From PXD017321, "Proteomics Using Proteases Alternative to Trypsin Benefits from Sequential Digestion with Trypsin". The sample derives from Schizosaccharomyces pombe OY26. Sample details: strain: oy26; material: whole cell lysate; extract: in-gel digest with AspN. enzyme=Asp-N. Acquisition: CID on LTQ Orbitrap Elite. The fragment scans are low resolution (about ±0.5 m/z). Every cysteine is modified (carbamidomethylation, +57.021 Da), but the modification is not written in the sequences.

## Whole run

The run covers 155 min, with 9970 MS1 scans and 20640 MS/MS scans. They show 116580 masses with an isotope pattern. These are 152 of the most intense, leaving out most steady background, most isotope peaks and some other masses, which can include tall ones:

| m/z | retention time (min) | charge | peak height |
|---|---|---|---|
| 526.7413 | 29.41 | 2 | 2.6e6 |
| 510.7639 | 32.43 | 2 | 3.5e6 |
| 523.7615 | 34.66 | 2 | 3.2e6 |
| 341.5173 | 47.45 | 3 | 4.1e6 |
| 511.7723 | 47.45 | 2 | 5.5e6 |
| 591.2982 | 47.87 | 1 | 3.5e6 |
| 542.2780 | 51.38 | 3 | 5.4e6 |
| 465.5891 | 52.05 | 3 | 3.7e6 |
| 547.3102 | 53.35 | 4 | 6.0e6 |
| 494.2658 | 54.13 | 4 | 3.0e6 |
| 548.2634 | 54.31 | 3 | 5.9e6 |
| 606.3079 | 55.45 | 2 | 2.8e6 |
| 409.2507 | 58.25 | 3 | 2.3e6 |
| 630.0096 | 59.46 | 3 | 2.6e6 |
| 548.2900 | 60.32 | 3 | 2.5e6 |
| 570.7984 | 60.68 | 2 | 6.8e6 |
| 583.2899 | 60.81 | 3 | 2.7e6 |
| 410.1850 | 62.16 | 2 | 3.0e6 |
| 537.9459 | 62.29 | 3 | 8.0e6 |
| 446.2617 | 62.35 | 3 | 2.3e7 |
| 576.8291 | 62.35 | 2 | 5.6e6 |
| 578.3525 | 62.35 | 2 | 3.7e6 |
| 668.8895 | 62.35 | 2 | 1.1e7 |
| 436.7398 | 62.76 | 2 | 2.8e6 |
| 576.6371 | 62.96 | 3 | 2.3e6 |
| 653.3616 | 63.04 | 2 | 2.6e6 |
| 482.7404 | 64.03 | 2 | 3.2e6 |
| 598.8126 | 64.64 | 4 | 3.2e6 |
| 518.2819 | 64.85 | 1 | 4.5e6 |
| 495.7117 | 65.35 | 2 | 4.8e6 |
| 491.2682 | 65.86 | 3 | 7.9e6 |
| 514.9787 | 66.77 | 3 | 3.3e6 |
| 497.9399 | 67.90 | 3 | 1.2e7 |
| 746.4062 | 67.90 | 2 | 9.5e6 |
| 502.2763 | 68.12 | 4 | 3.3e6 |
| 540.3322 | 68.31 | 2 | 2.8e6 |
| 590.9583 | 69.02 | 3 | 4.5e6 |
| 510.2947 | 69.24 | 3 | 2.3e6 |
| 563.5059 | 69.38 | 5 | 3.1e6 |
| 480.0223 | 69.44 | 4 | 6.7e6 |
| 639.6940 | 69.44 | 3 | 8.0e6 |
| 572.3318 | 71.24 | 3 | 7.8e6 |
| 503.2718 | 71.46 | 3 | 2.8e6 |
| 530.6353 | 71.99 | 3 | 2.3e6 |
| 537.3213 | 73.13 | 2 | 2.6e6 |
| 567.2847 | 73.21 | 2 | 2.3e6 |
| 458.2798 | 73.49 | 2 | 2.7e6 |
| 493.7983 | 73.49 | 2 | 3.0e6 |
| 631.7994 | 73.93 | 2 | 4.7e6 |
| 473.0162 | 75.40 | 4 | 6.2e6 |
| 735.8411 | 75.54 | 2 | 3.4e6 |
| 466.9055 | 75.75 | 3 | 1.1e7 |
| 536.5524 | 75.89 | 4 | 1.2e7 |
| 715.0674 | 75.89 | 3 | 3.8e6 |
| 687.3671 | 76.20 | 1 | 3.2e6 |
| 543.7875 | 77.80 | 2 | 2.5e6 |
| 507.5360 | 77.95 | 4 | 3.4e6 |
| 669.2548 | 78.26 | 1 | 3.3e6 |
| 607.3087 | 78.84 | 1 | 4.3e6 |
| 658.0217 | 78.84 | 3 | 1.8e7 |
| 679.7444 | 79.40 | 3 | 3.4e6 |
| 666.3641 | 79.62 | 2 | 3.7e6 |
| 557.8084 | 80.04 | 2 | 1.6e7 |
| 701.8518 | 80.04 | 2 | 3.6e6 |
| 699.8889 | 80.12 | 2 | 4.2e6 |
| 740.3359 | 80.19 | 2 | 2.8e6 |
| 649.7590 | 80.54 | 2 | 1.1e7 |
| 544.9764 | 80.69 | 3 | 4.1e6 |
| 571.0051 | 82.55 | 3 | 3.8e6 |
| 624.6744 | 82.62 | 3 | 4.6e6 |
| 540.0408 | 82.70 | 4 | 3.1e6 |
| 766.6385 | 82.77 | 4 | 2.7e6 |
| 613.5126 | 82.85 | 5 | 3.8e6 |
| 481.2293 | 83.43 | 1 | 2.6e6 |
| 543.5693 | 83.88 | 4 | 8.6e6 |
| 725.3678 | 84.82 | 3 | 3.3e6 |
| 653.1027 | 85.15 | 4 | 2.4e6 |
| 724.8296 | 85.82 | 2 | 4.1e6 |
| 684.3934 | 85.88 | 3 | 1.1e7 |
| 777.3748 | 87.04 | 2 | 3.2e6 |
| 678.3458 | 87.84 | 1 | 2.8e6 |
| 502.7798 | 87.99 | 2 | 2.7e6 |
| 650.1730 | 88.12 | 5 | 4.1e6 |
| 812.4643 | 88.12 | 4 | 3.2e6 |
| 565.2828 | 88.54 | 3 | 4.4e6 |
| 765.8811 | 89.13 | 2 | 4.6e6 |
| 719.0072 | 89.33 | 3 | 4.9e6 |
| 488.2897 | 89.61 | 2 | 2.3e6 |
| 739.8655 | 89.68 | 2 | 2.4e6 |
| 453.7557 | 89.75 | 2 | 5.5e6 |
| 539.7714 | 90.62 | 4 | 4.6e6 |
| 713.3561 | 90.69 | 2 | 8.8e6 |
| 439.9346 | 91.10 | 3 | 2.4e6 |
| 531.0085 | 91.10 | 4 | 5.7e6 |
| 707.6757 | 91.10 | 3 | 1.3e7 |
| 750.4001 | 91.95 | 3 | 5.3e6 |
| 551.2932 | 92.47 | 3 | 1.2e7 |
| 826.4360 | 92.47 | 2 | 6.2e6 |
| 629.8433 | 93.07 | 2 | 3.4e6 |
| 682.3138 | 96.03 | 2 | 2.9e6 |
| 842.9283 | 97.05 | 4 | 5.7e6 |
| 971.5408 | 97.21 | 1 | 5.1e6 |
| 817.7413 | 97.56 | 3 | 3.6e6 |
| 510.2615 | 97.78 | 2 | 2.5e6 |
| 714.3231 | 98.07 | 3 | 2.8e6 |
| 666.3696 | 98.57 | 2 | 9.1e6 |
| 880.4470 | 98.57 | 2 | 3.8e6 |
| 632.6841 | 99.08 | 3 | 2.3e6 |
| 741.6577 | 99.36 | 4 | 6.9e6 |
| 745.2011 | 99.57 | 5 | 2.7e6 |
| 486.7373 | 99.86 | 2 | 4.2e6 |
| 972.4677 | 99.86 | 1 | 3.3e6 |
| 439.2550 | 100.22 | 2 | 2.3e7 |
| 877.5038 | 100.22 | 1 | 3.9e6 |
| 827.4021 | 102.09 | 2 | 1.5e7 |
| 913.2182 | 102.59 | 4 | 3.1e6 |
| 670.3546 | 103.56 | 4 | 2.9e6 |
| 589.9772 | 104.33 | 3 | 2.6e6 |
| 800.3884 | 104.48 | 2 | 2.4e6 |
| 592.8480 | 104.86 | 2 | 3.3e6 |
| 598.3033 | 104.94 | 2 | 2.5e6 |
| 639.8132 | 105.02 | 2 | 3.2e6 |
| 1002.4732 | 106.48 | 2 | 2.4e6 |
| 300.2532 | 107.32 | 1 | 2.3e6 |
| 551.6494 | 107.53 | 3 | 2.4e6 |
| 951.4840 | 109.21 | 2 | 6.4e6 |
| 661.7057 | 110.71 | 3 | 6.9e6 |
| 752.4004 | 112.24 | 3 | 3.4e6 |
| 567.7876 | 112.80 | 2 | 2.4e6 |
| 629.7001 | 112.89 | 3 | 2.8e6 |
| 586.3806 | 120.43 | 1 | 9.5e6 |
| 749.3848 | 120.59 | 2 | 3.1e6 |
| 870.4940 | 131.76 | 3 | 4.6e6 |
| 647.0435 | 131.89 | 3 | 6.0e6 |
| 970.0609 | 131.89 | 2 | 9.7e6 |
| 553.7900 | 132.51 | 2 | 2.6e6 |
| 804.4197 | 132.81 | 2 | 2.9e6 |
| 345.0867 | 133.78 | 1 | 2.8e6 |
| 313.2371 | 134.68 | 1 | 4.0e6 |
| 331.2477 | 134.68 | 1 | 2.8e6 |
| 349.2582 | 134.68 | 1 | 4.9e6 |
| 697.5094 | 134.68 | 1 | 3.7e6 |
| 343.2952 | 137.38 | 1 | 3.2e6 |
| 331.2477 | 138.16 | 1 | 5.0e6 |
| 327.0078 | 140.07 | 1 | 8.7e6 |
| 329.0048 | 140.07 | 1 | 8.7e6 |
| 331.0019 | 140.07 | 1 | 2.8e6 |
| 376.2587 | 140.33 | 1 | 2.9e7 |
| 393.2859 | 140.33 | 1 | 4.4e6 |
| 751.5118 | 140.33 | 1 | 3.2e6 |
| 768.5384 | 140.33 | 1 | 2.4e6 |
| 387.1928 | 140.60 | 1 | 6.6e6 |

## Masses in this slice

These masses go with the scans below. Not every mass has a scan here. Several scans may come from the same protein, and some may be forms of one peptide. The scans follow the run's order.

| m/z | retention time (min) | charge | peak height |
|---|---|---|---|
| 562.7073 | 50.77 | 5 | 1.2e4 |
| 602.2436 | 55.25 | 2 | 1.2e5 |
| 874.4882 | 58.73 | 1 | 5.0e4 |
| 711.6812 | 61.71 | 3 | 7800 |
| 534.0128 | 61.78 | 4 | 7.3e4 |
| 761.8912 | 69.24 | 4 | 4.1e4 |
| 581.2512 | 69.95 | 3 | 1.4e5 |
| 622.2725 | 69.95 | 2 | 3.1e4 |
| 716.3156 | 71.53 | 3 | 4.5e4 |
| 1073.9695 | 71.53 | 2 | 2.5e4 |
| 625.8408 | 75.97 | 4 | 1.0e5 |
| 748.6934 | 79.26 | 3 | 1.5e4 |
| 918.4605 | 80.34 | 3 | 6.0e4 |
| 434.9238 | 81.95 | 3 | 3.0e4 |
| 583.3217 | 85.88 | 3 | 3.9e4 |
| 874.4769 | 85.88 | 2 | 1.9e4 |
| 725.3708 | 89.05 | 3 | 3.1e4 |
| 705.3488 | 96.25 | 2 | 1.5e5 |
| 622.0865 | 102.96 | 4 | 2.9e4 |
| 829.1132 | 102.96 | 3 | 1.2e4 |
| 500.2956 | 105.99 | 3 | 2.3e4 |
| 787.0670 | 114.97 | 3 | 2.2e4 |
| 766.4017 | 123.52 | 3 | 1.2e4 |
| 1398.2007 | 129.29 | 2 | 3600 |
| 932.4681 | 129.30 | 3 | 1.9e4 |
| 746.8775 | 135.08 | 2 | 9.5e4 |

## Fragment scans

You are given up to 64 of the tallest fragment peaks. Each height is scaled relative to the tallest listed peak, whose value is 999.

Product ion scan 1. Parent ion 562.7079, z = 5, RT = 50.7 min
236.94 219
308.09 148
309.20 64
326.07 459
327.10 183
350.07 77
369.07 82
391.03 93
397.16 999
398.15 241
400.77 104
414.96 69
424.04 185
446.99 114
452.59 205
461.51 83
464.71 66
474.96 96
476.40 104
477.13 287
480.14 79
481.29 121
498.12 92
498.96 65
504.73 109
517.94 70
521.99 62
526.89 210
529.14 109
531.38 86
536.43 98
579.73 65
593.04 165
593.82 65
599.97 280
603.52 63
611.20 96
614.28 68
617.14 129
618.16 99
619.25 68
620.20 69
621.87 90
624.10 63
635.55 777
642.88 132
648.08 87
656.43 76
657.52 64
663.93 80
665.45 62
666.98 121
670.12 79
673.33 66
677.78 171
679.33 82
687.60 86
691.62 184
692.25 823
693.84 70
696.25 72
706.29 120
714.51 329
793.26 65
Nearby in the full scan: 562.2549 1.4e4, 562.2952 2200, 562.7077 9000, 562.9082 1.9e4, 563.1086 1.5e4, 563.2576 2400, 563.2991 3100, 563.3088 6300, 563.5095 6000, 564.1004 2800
Possible sequences:
#1 DSNARLRTFHAIPKQLPASSTQKKD	almost certain, 99%
From: MICOS complex subunit mic10 (mic10, Q9HFF0)
Assigned peaks: 397.16 y7++, 692.25 b12++, 635.55 b11++, 714.51 y13++, 599.97 b10++, 706.29 y6+, 531.38 b9++, 793.26 y7+

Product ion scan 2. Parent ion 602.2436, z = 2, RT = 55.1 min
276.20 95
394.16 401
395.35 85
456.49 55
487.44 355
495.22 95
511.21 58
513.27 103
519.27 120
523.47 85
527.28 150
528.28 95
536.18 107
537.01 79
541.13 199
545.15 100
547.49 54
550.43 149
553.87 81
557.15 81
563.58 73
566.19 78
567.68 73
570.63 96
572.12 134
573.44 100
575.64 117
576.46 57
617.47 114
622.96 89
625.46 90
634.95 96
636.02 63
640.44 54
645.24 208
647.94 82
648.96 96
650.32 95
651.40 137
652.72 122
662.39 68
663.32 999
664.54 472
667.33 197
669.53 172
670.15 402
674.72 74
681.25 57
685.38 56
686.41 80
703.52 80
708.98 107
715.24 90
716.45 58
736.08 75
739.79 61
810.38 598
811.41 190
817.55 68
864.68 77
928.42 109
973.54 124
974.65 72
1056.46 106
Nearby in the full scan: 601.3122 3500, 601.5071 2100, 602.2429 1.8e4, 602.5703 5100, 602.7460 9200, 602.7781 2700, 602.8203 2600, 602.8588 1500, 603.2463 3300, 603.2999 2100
Possible sequences:
#1 DDYFGSNEKE	almost certain, 99%
From: mRNA export protein mlo3 (mlo3, Q09330)
Assigned peaks: 663.32 y6+, 810.38 y7+, 394.16 b3+, 487.44 y8++, 541.13 b4+, 667.33 b6-H2O+, 811.41 y7+ iso1, 973.54 y8+, 519.27 y4+, 928.42 b8+, 1056.46 b9+, 513.27 a4+, 276.20 y2+, 395.35 b3+ iso1, 974.65 y8+ iso1, 685.38 b6+

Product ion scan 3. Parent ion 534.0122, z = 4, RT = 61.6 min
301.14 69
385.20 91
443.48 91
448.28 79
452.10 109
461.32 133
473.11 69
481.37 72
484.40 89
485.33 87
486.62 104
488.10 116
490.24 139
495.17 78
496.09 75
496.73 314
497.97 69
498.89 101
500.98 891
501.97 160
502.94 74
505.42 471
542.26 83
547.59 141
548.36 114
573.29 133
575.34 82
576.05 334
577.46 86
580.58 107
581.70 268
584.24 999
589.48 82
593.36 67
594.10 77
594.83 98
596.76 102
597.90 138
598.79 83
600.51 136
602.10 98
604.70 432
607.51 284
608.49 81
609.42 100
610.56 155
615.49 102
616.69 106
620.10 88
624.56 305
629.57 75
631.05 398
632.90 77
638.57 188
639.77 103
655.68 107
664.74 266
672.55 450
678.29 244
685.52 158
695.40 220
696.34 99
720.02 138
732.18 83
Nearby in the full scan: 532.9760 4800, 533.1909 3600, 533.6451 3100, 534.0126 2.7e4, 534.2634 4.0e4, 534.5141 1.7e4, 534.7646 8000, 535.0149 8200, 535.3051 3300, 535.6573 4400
Possible sequences:
#1 DEKEAVSKYYPQFYHKT	almost certain, 99%
From: Sec14 cytosolic factor (sec14, Q10137)
Assigned peaks: 607.51 b10++, 695.40 y5+, 720.02 b12++, 573.29 b5+, 696.34 y5+ iso1, 385.20 y3+, 542.26 y8++

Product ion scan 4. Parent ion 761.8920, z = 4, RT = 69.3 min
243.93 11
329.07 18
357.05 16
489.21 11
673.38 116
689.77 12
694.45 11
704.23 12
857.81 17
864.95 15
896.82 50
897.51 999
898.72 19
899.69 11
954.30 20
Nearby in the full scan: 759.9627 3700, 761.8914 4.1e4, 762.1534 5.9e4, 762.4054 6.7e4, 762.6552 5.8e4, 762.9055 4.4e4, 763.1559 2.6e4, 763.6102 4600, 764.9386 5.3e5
Possible sequences:
#1 DPNTDINQVPREPYRLLKEFEWATI	about even, 60%
#2 something else	about even, 40%
From: Glycylpeptide N-tetradecanoyltransferase (nmt1, O43010), if the peptide is right
Assigned peaks: 897.51 y14++

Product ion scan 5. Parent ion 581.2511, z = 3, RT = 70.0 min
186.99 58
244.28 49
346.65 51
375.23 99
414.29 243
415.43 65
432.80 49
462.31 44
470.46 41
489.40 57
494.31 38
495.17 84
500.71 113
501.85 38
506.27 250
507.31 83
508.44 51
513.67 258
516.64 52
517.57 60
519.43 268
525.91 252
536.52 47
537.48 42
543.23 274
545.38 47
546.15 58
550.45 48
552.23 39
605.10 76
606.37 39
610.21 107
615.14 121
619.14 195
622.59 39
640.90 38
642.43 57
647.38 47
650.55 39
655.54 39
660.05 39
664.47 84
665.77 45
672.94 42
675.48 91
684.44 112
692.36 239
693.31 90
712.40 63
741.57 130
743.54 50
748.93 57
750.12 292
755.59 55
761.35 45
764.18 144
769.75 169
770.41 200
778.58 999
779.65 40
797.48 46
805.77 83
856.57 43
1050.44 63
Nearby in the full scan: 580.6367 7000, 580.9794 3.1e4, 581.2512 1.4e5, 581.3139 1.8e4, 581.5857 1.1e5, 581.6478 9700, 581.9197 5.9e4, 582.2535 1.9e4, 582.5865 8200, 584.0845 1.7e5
Possible sequences:
#1 DAGPWHEEQWMNKN	almost certain, 99%
From: Sec14 cytosolic factor (sec14, Q10137)
Assigned peaks: 778.58 y12++, 750.12 y11++, 543.23 y13+++, 519.43 y12+++, 525.91 b9++, 506.27 y4+, 692.36 y5+, 619.14 b10++, 741.57 b12++, 684.44 b11++, 375.23 y3+, 693.31 y5+ iso1, 664.47 b6+, 507.31 y4+ iso1, 805.77 b13++, 1050.44 b9+, 186.99 b2+

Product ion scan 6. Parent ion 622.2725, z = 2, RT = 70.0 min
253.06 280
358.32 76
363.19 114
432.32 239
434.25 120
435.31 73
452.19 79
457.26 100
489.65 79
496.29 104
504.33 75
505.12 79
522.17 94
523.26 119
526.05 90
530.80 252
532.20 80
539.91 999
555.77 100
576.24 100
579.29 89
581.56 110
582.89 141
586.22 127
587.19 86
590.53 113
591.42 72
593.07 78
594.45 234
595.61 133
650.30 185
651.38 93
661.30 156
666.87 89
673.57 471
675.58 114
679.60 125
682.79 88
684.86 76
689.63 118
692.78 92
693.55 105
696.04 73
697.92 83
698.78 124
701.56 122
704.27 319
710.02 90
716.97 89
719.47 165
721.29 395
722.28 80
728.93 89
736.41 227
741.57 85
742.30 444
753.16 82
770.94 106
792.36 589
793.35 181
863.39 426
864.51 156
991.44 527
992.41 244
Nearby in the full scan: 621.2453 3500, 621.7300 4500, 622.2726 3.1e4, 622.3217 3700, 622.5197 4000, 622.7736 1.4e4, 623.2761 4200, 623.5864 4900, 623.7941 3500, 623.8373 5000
Possible sequences:
#1 DHYYAAAAQSF	almost certain, 99%
From: Protein csx2 (csx2, Q9UUE2)
Assigned peaks: 539.91 b10++, 792.36 b7+, 991.44 y9+, 863.39 b8+, 721.29 b6+, 253.06 y2+ or b2+, 992.41 y9+ iso1, 594.45 y6+, 650.30 b5+, 793.35 b7+ iso1, 864.51 b8+ iso1, 434.25 y4-H2O+, 523.26 y5+, 363.19 y3-H2O+, 576.24 y6-H2O+, 651.38 b5+ iso1, 579.29 b4+, 722.28 b6+ iso1, 452.19 y4+, 505.12 y5-H2O+

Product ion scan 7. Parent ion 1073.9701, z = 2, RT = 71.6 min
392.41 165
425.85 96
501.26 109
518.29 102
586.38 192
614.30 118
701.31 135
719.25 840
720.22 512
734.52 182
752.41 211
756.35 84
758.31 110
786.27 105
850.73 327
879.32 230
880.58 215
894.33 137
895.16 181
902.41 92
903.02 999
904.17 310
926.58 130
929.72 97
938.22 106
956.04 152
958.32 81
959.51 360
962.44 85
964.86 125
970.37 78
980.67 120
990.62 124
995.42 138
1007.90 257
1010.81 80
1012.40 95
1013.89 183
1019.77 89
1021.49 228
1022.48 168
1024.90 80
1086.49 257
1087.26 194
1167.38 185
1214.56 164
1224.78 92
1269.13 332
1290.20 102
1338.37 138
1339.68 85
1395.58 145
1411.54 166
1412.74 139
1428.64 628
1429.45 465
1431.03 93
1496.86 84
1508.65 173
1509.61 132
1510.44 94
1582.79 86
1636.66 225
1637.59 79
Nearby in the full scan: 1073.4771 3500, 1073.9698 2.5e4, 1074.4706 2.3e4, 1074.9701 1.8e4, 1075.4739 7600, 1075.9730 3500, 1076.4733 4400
Possible sequences:
#1 DNLPAKLGGNCQCPGGCELS	almost certain, 99%
From: Sec14 cytosolic factor (sec14, Q10137)
Assigned peaks: 903.02 y17++, 719.25 y7+, 1428.64 b13+, 720.22 y7+ iso1, 1429.45 b13+ iso1, 959.51 y18++, 879.32 y8+, 1021.49 b19++, 1636.66 y15+, 752.41 b7+, 1167.38 y10+, 1508.65 y14+ or b14-NH3+, 1411.54 b13-NH3+, 1395.58 y13+, 1338.37 y12+, 701.31 y7-H2O+, 964.86 b18++, 1582.79 b15+, 962.44 b10-H2O+, 1637.59 y15+ iso1

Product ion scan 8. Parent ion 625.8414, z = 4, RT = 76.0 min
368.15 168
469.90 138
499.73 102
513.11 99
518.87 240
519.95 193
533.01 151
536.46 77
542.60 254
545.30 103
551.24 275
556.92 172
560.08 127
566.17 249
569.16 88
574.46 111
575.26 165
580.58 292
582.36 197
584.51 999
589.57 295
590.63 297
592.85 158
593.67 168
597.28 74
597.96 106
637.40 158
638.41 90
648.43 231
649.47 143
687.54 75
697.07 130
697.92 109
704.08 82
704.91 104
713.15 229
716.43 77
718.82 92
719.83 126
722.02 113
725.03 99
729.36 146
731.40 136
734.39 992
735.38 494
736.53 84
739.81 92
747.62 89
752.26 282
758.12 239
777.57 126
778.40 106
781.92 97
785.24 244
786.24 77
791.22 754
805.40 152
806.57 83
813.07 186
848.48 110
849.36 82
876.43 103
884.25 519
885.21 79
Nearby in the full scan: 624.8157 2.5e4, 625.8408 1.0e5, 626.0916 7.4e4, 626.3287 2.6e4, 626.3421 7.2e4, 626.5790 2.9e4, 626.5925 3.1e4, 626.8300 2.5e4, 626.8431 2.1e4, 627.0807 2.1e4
Possible sequences:
#1 DRLALRSLIEKEEAAAPPKTYE	almost certain, 99%
From: Glycylpeptide N-tetradecanoyltransferase (nmt1, O43010)
Assigned peaks: 584.51 b10++, 734.39 y6+, 884.25 b16++, 735.38 y6+ iso1, 648.43 b11++, 713.15 b12++, 813.07 b14++, 637.40 y5+, 805.40 y7+, 777.57 b13++, 848.48 b15++, 876.43 y8+, 806.57 y7+ iso1, 716.43 y6-H2O+

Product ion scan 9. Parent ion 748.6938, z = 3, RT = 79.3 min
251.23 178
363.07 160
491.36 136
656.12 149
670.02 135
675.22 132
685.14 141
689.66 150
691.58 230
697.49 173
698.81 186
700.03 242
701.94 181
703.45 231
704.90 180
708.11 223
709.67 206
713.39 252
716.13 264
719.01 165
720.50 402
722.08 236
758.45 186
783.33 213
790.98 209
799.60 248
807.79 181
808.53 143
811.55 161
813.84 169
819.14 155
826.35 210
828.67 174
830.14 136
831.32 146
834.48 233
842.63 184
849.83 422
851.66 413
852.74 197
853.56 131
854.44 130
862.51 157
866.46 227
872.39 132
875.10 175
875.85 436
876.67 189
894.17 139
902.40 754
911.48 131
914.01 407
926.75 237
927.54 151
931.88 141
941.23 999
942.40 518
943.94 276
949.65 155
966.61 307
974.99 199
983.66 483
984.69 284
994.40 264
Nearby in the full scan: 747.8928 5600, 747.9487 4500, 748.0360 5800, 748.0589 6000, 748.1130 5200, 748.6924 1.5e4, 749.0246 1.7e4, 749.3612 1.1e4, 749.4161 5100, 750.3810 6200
Possible sequences:
#1 DYYTSLSRYLSKSEKETSS	almost certain, 99%
From: Protein csx2 (csx2, Q9UUE2)
Assigned peaks: 902.40 y16++, 983.66 y17++, 851.66 y15++, 708.11 y12++, 911.48 b15++

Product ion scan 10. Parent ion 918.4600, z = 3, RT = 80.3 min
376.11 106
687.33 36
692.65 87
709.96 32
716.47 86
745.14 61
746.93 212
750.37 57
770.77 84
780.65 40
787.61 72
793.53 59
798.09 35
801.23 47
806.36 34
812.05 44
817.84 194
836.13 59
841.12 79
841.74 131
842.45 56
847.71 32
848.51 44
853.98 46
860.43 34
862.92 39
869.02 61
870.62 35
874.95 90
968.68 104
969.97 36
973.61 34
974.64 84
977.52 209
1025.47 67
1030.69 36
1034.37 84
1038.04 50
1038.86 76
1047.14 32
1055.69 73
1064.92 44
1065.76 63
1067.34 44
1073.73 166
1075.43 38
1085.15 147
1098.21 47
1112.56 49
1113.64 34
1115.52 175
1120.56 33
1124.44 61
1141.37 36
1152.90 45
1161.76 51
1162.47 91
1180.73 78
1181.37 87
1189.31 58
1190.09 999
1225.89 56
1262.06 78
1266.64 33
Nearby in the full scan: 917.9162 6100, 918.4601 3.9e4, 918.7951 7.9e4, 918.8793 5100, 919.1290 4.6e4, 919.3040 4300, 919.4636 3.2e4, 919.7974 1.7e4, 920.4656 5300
Possible sequences:
#1 DPYPLTNPNAPLGHPGHLNSTQQATL	highly likely, 90%
From: Sec14 cytosolic factor (sec14, Q10137)
Assigned peaks: 1190.09 y23++, 817.84 b23+++, 376.11 b3+, 1162.47 b11-H2O+, 874.95 b25+++, 1034.37 y20++, 836.13 y16++, 1161.76 b22++, 1112.56 y10+, 687.33 b6+, 1113.64 y10+ iso1, 1266.64 y12+, 1047.14 b20++

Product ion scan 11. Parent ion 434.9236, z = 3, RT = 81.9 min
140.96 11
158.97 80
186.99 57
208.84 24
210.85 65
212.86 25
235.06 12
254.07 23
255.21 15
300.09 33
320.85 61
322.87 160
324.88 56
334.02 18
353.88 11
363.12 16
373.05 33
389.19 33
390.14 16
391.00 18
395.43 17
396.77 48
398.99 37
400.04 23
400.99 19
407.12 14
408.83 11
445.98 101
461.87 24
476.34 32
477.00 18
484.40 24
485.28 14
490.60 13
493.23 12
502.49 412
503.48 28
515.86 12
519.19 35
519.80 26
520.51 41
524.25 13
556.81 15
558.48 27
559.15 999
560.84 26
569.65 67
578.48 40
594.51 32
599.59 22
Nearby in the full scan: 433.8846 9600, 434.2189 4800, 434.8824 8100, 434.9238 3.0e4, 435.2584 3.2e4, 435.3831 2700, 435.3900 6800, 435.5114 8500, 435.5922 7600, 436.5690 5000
Possible sequences:
#1 DALILAKKFHF	almost certain, 99%
From: Glycylpeptide N-tetradecanoyltransferase (nmt1, O43010)
Assigned peaks: 559.15 y9++, 502.49 y8++, 445.98 y7++, 158.97 a2+, 186.99 b2+, 300.09 b3+, 389.19 y6++, 594.51 y10++

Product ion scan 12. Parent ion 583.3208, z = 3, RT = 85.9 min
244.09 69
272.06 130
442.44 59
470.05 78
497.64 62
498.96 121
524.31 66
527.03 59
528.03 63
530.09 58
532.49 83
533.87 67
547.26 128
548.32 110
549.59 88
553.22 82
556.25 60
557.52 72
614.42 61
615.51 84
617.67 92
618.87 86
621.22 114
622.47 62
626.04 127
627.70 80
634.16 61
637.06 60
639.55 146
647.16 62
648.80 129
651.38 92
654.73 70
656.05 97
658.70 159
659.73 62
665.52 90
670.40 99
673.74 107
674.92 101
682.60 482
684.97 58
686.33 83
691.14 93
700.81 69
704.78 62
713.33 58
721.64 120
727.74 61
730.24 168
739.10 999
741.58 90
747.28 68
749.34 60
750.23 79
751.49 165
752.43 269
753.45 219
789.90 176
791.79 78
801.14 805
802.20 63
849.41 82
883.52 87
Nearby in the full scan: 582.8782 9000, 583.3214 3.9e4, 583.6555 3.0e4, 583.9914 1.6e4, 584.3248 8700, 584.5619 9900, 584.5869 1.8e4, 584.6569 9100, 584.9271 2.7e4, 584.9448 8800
Possible sequences:
#1 DGVILEKQITKEFVE	almost certain, 99%
From: Serine/threonine-protein phosphatase T (ppt1, O43049)
Assigned peaks: 739.10 y12++, 801.14 b14++, 682.60 y11++, 752.43 y6+, 751.49 b13++, 272.06 b3+, 626.04 y10++, 498.96 b9++, 651.38 y5+, 549.59 b10++, 883.52 b8+, 244.09 a3+, 442.44 b8++

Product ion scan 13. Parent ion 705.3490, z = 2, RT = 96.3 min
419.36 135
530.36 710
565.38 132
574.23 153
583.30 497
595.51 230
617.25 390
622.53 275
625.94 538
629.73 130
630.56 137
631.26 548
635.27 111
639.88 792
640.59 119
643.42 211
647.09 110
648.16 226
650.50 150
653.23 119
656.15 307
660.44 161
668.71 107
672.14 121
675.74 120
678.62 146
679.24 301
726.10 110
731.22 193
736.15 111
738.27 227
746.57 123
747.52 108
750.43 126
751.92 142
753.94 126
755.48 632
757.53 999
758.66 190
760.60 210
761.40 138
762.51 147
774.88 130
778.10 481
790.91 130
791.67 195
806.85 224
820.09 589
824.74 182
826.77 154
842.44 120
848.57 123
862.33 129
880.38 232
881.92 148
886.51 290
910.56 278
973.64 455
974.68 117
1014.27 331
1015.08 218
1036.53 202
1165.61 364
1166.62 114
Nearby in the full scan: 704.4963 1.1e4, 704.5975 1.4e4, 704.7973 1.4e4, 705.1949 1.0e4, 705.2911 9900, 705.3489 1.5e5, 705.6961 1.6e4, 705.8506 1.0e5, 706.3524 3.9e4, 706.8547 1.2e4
Possible sequences:
#1 DSSFSEGGIRELL	almost certain, 99%
From: Glycylpeptide N-tetradecanoyltransferase (nmt1, O43010)
Assigned peaks: 757.53 y7+, 639.88 b12++, 530.36 y4+, 583.30 b11++, 973.64 y9+, 1165.61 b11+, 886.51 y8+, 880.38 b9+, 643.42 y5+, 1036.53 b10+, 758.66 y7+ iso1, 862.33 b9-H2O+, 653.23 b6+, 974.68 y9+ iso1, 1166.62 b11+ iso1, 635.27 b6-H2O+

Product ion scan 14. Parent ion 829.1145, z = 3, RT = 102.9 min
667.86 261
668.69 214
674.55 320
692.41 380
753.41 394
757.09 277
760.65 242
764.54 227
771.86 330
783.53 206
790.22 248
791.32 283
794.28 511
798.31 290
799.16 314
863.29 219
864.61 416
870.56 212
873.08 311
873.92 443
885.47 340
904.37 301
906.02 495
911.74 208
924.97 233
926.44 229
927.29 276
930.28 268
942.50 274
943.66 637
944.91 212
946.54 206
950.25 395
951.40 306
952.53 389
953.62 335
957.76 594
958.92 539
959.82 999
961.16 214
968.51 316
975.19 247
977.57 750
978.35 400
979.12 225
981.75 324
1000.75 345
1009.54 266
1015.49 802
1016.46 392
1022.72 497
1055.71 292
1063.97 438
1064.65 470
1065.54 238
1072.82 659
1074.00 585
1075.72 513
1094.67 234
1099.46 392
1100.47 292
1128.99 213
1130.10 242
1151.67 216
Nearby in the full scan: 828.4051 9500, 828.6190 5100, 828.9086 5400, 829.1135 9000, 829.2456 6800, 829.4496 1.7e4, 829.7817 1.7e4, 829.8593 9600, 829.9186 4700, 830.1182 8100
Possible sequences:
#1 DLLNIFKLHGPPSPTNKYLFNG	highly likely, 90%
From: Serine/threonine-protein phosphatase T (ppt1, O43049)
Assigned peaks: 1015.49 y18++, 1072.82 y19++, 885.47 y16++, 873.08 b16++, 667.86 y12++, 1094.67 b9+, 1151.67 b10+, 1128.99 y20++

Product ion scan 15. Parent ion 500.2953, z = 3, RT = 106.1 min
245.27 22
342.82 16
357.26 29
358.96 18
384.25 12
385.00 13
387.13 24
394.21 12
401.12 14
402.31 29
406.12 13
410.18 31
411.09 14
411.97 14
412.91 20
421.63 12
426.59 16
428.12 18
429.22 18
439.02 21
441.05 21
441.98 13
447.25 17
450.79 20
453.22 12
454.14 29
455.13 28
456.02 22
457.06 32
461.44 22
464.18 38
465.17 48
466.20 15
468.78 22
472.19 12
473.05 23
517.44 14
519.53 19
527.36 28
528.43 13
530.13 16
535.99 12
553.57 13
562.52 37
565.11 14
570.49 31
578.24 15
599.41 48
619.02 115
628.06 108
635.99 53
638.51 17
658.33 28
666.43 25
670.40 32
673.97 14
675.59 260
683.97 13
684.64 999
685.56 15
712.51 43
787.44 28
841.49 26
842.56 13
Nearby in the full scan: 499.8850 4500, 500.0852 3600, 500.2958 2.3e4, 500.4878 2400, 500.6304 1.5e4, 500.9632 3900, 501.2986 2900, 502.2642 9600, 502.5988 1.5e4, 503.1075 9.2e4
Possible sequences:
#1 DLKELLEKTPSLI	almost certain, 99%
From: Serine/threonine-protein phosphatase T (ppt1, O43049)
Assigned peaks: 684.64 b12++, 675.59 b12-H2O++, 619.02 b11-H2O++, 628.06 b11++, 635.99 y11++, 599.41 b5+, 712.51 b6+, 357.26 b3+, 787.44 y7+, 841.49 b7+, 245.27 y2+, 450.79 y8++, 842.56 b7+ iso1

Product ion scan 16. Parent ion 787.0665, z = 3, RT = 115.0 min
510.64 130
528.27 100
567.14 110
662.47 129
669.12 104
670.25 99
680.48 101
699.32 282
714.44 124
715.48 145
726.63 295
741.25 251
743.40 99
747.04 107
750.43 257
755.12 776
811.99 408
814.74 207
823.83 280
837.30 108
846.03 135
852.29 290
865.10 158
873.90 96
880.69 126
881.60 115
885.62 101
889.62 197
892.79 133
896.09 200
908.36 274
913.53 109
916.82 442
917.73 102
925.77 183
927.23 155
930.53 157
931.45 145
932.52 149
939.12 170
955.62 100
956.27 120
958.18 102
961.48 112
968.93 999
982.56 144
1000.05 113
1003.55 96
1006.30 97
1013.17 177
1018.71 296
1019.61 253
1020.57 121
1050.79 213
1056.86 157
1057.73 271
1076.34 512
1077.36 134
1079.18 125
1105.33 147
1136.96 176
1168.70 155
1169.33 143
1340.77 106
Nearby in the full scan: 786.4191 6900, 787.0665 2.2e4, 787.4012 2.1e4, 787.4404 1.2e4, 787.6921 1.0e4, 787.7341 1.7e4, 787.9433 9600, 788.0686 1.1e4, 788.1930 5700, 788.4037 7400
Possible sequences:
#1 DMPAIWSLNAQIPRTLQYGNA	more likely than not, 75%
#2 something else	less likely, 25%
From: Probable circularly permuted 1,3-beta-glucanase P23A10.11c YJL171C (SPBP23A10.11c, Q9P7X4), if the peptide is right
Assigned peaks: 968.93 b17++, 916.82 y16++, 823.83 y15++, 714.44 b6+ or y13-H2O++, 567.14 y10++, 1340.77 b12+, 528.27 b5+

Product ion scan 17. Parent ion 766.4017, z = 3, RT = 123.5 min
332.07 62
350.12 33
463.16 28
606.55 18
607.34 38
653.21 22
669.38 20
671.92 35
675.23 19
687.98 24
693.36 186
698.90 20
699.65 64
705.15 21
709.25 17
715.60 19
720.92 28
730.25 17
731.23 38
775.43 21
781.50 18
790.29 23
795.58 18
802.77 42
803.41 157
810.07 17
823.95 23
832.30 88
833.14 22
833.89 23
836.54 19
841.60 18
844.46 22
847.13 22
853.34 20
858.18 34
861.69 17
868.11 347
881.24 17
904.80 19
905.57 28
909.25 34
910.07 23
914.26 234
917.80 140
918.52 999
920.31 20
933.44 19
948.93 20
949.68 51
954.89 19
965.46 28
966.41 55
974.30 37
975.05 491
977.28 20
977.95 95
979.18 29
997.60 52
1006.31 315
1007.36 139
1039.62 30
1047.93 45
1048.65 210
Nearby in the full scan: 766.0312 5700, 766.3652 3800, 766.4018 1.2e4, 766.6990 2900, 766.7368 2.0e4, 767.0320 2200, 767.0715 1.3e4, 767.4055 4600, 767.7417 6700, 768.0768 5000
Possible sequences:
#1 DSFLTEVYEEIQKNEIVLK	highly likely, 90%
From: ADP-ribosylation factor guanine nucleotide-exchange factor sec71 (sec71, Q9UT02)
Assigned peaks: 693.36 b6+, 803.41 y13++, 917.80 y15++, 671.92 y11++, 350.12 b3+, 463.16 b4+

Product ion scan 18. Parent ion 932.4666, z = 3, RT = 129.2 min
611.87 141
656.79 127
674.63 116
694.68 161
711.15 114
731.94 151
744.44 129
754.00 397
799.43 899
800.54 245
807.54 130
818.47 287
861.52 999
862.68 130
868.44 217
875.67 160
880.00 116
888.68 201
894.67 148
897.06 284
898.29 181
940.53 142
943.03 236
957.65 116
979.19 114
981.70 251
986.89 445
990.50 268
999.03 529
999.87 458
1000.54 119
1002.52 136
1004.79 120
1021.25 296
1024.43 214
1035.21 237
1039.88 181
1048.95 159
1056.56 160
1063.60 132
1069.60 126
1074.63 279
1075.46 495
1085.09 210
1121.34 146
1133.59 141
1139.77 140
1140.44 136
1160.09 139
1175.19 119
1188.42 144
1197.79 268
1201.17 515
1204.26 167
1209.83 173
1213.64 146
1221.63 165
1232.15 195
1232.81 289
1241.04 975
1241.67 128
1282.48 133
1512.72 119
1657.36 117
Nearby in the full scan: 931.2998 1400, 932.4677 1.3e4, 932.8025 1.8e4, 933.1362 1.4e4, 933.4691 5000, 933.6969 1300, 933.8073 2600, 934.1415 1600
Possible sequences:
#1 DLFSDFVSYSPRLNNQIPGELSPSI	highly likely, 90%
From: Heat shock protein 16 (hsp16, O14368)
Assigned peaks: 861.52 y16++, 1241.04 b22++, 799.43 y8+, 999.03 b17++, 986.89 y18++, 1074.63 b9+, 800.54 y8+ iso1, 1056.56 b9-H2O+, 1140.44 b20++

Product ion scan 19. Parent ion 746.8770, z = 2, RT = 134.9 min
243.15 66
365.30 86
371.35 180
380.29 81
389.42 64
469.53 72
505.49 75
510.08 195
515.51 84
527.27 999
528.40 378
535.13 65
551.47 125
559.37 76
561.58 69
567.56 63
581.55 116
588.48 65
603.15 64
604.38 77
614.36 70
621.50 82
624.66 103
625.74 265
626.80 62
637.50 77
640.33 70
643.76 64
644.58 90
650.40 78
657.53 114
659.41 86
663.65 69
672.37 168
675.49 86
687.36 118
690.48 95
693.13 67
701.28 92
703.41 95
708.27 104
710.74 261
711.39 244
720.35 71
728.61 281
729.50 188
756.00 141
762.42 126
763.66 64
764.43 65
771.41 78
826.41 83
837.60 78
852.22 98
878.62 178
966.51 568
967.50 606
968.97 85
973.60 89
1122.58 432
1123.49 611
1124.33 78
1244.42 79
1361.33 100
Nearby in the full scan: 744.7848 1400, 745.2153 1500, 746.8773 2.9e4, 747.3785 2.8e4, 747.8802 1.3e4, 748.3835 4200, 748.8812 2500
Possible sequences:
#1 (+42.01)-SLQPFFGFPPTVN	highly likely, 90%
From: Heat shock protein 16 (hsp16, O14368)
Assigned peaks: 527.27 y5+, 966.51 b8+, 1122.58 y10+, 528.40 y5+ iso1, 371.35 b3+, 878.62 y8+, 762.42 b6+, 243.15 b2+

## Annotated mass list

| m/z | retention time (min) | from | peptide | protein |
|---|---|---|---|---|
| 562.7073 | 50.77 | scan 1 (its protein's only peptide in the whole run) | DSNARLRTFHAIPKQLPASSTQKKD | mic10 (rests on one peptide) |
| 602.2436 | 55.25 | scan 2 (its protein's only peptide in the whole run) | DDYFGSNEKE | mlo3 (rests on one peptide) |
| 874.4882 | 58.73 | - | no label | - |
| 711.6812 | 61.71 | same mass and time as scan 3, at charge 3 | DEKEAVSKYYPQFYHKT | sec14 |
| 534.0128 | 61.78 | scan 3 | DEKEAVSKYYPQFYHKT | sec14 |
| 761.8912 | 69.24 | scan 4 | DPNTDINQVPREPYRLLKEFEWATI (uncertain) | nmt1, if the peptide is right |
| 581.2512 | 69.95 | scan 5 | DAGPWHEEQWMNKN | sec14 |
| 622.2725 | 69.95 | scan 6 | DHYYAAAAQSF | csx2 |
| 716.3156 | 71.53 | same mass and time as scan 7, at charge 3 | DNLPAKLGGNCQCPGGCELS | sec14 |
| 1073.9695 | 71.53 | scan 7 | DNLPAKLGGNCQCPGGCELS | sec14 |
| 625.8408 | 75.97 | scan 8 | DRLALRSLIEKEEAAAPPKTYE | nmt1 |
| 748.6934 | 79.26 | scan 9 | DYYTSLSRYLSKSEKETSS | csx2 |
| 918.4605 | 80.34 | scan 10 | DPYPLTNPNAPLGHPGHLNSTQQATL | sec14 |
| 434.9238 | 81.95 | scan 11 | DALILAKKFHF | nmt1 |
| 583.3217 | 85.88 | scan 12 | DGVILEKQITKEFVE | ppt1 |
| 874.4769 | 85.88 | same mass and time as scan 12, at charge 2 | DGVILEKQITKEFVE | ppt1 |
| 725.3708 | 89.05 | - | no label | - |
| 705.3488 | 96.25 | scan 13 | DSSFSEGGIRELL | nmt1 |
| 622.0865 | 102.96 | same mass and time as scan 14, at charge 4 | DLLNIFKLHGPPSPTNKYLFNG | ppt1 |
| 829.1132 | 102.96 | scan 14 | DLLNIFKLHGPPSPTNKYLFNG | ppt1 |
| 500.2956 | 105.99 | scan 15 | DLKELLEKTPSLI | ppt1 |
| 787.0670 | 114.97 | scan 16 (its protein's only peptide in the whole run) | DMPAIWSLNAQIPRTLQYGNA (uncertain) | SPBP23A10.11c, if the peptide is right (rests on one peptide) |
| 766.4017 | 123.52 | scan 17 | DSFLTEVYEEIQKNEIVLK | sec71 |
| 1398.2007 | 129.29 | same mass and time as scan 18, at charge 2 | DLFSDFVSYSPRLNNQIPGELSPSI | hsp16 |
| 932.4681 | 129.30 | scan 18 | DLFSDFVSYSPRLNNQIPGELSPSI | hsp16 |
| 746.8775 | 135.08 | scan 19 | (+42.01)-SLQPFFGFPPTVN | hsp16 |

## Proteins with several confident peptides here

- Scans 3, 5, 7 and 10: 4 peptides of Sec14 cytosolic factor (sec14, Q10137). These scans cover residues 7-32, 93-109 and 253-286 of its 286 residues.
- Scans 6 and 9: 2 peptides of Protein csx2 (csx2, Q9UUE2). These scans cover residues 317-327 and 370-388 of its 870 residues.
- Scans 8, 11 and 13: 3 peptides of Glycylpeptide N-tetradecanoyltransferase (nmt1, O43010). These scans cover residues 15-49 and 394-404 of its 466 residues. Scan 4 may belong here too.
- Scans 12, 14 and 15: 3 peptides of Serine/threonine-protein phosphatase T (ppt1, O43049). These scans cover residues 153-167, 190-202 and 224-245 of its 473 residues.
- Scans 18 and 19: 2 peptides of Heat shock protein 16 (hsp16, O14368). These scans cover residues 2-39 of its 143 residues.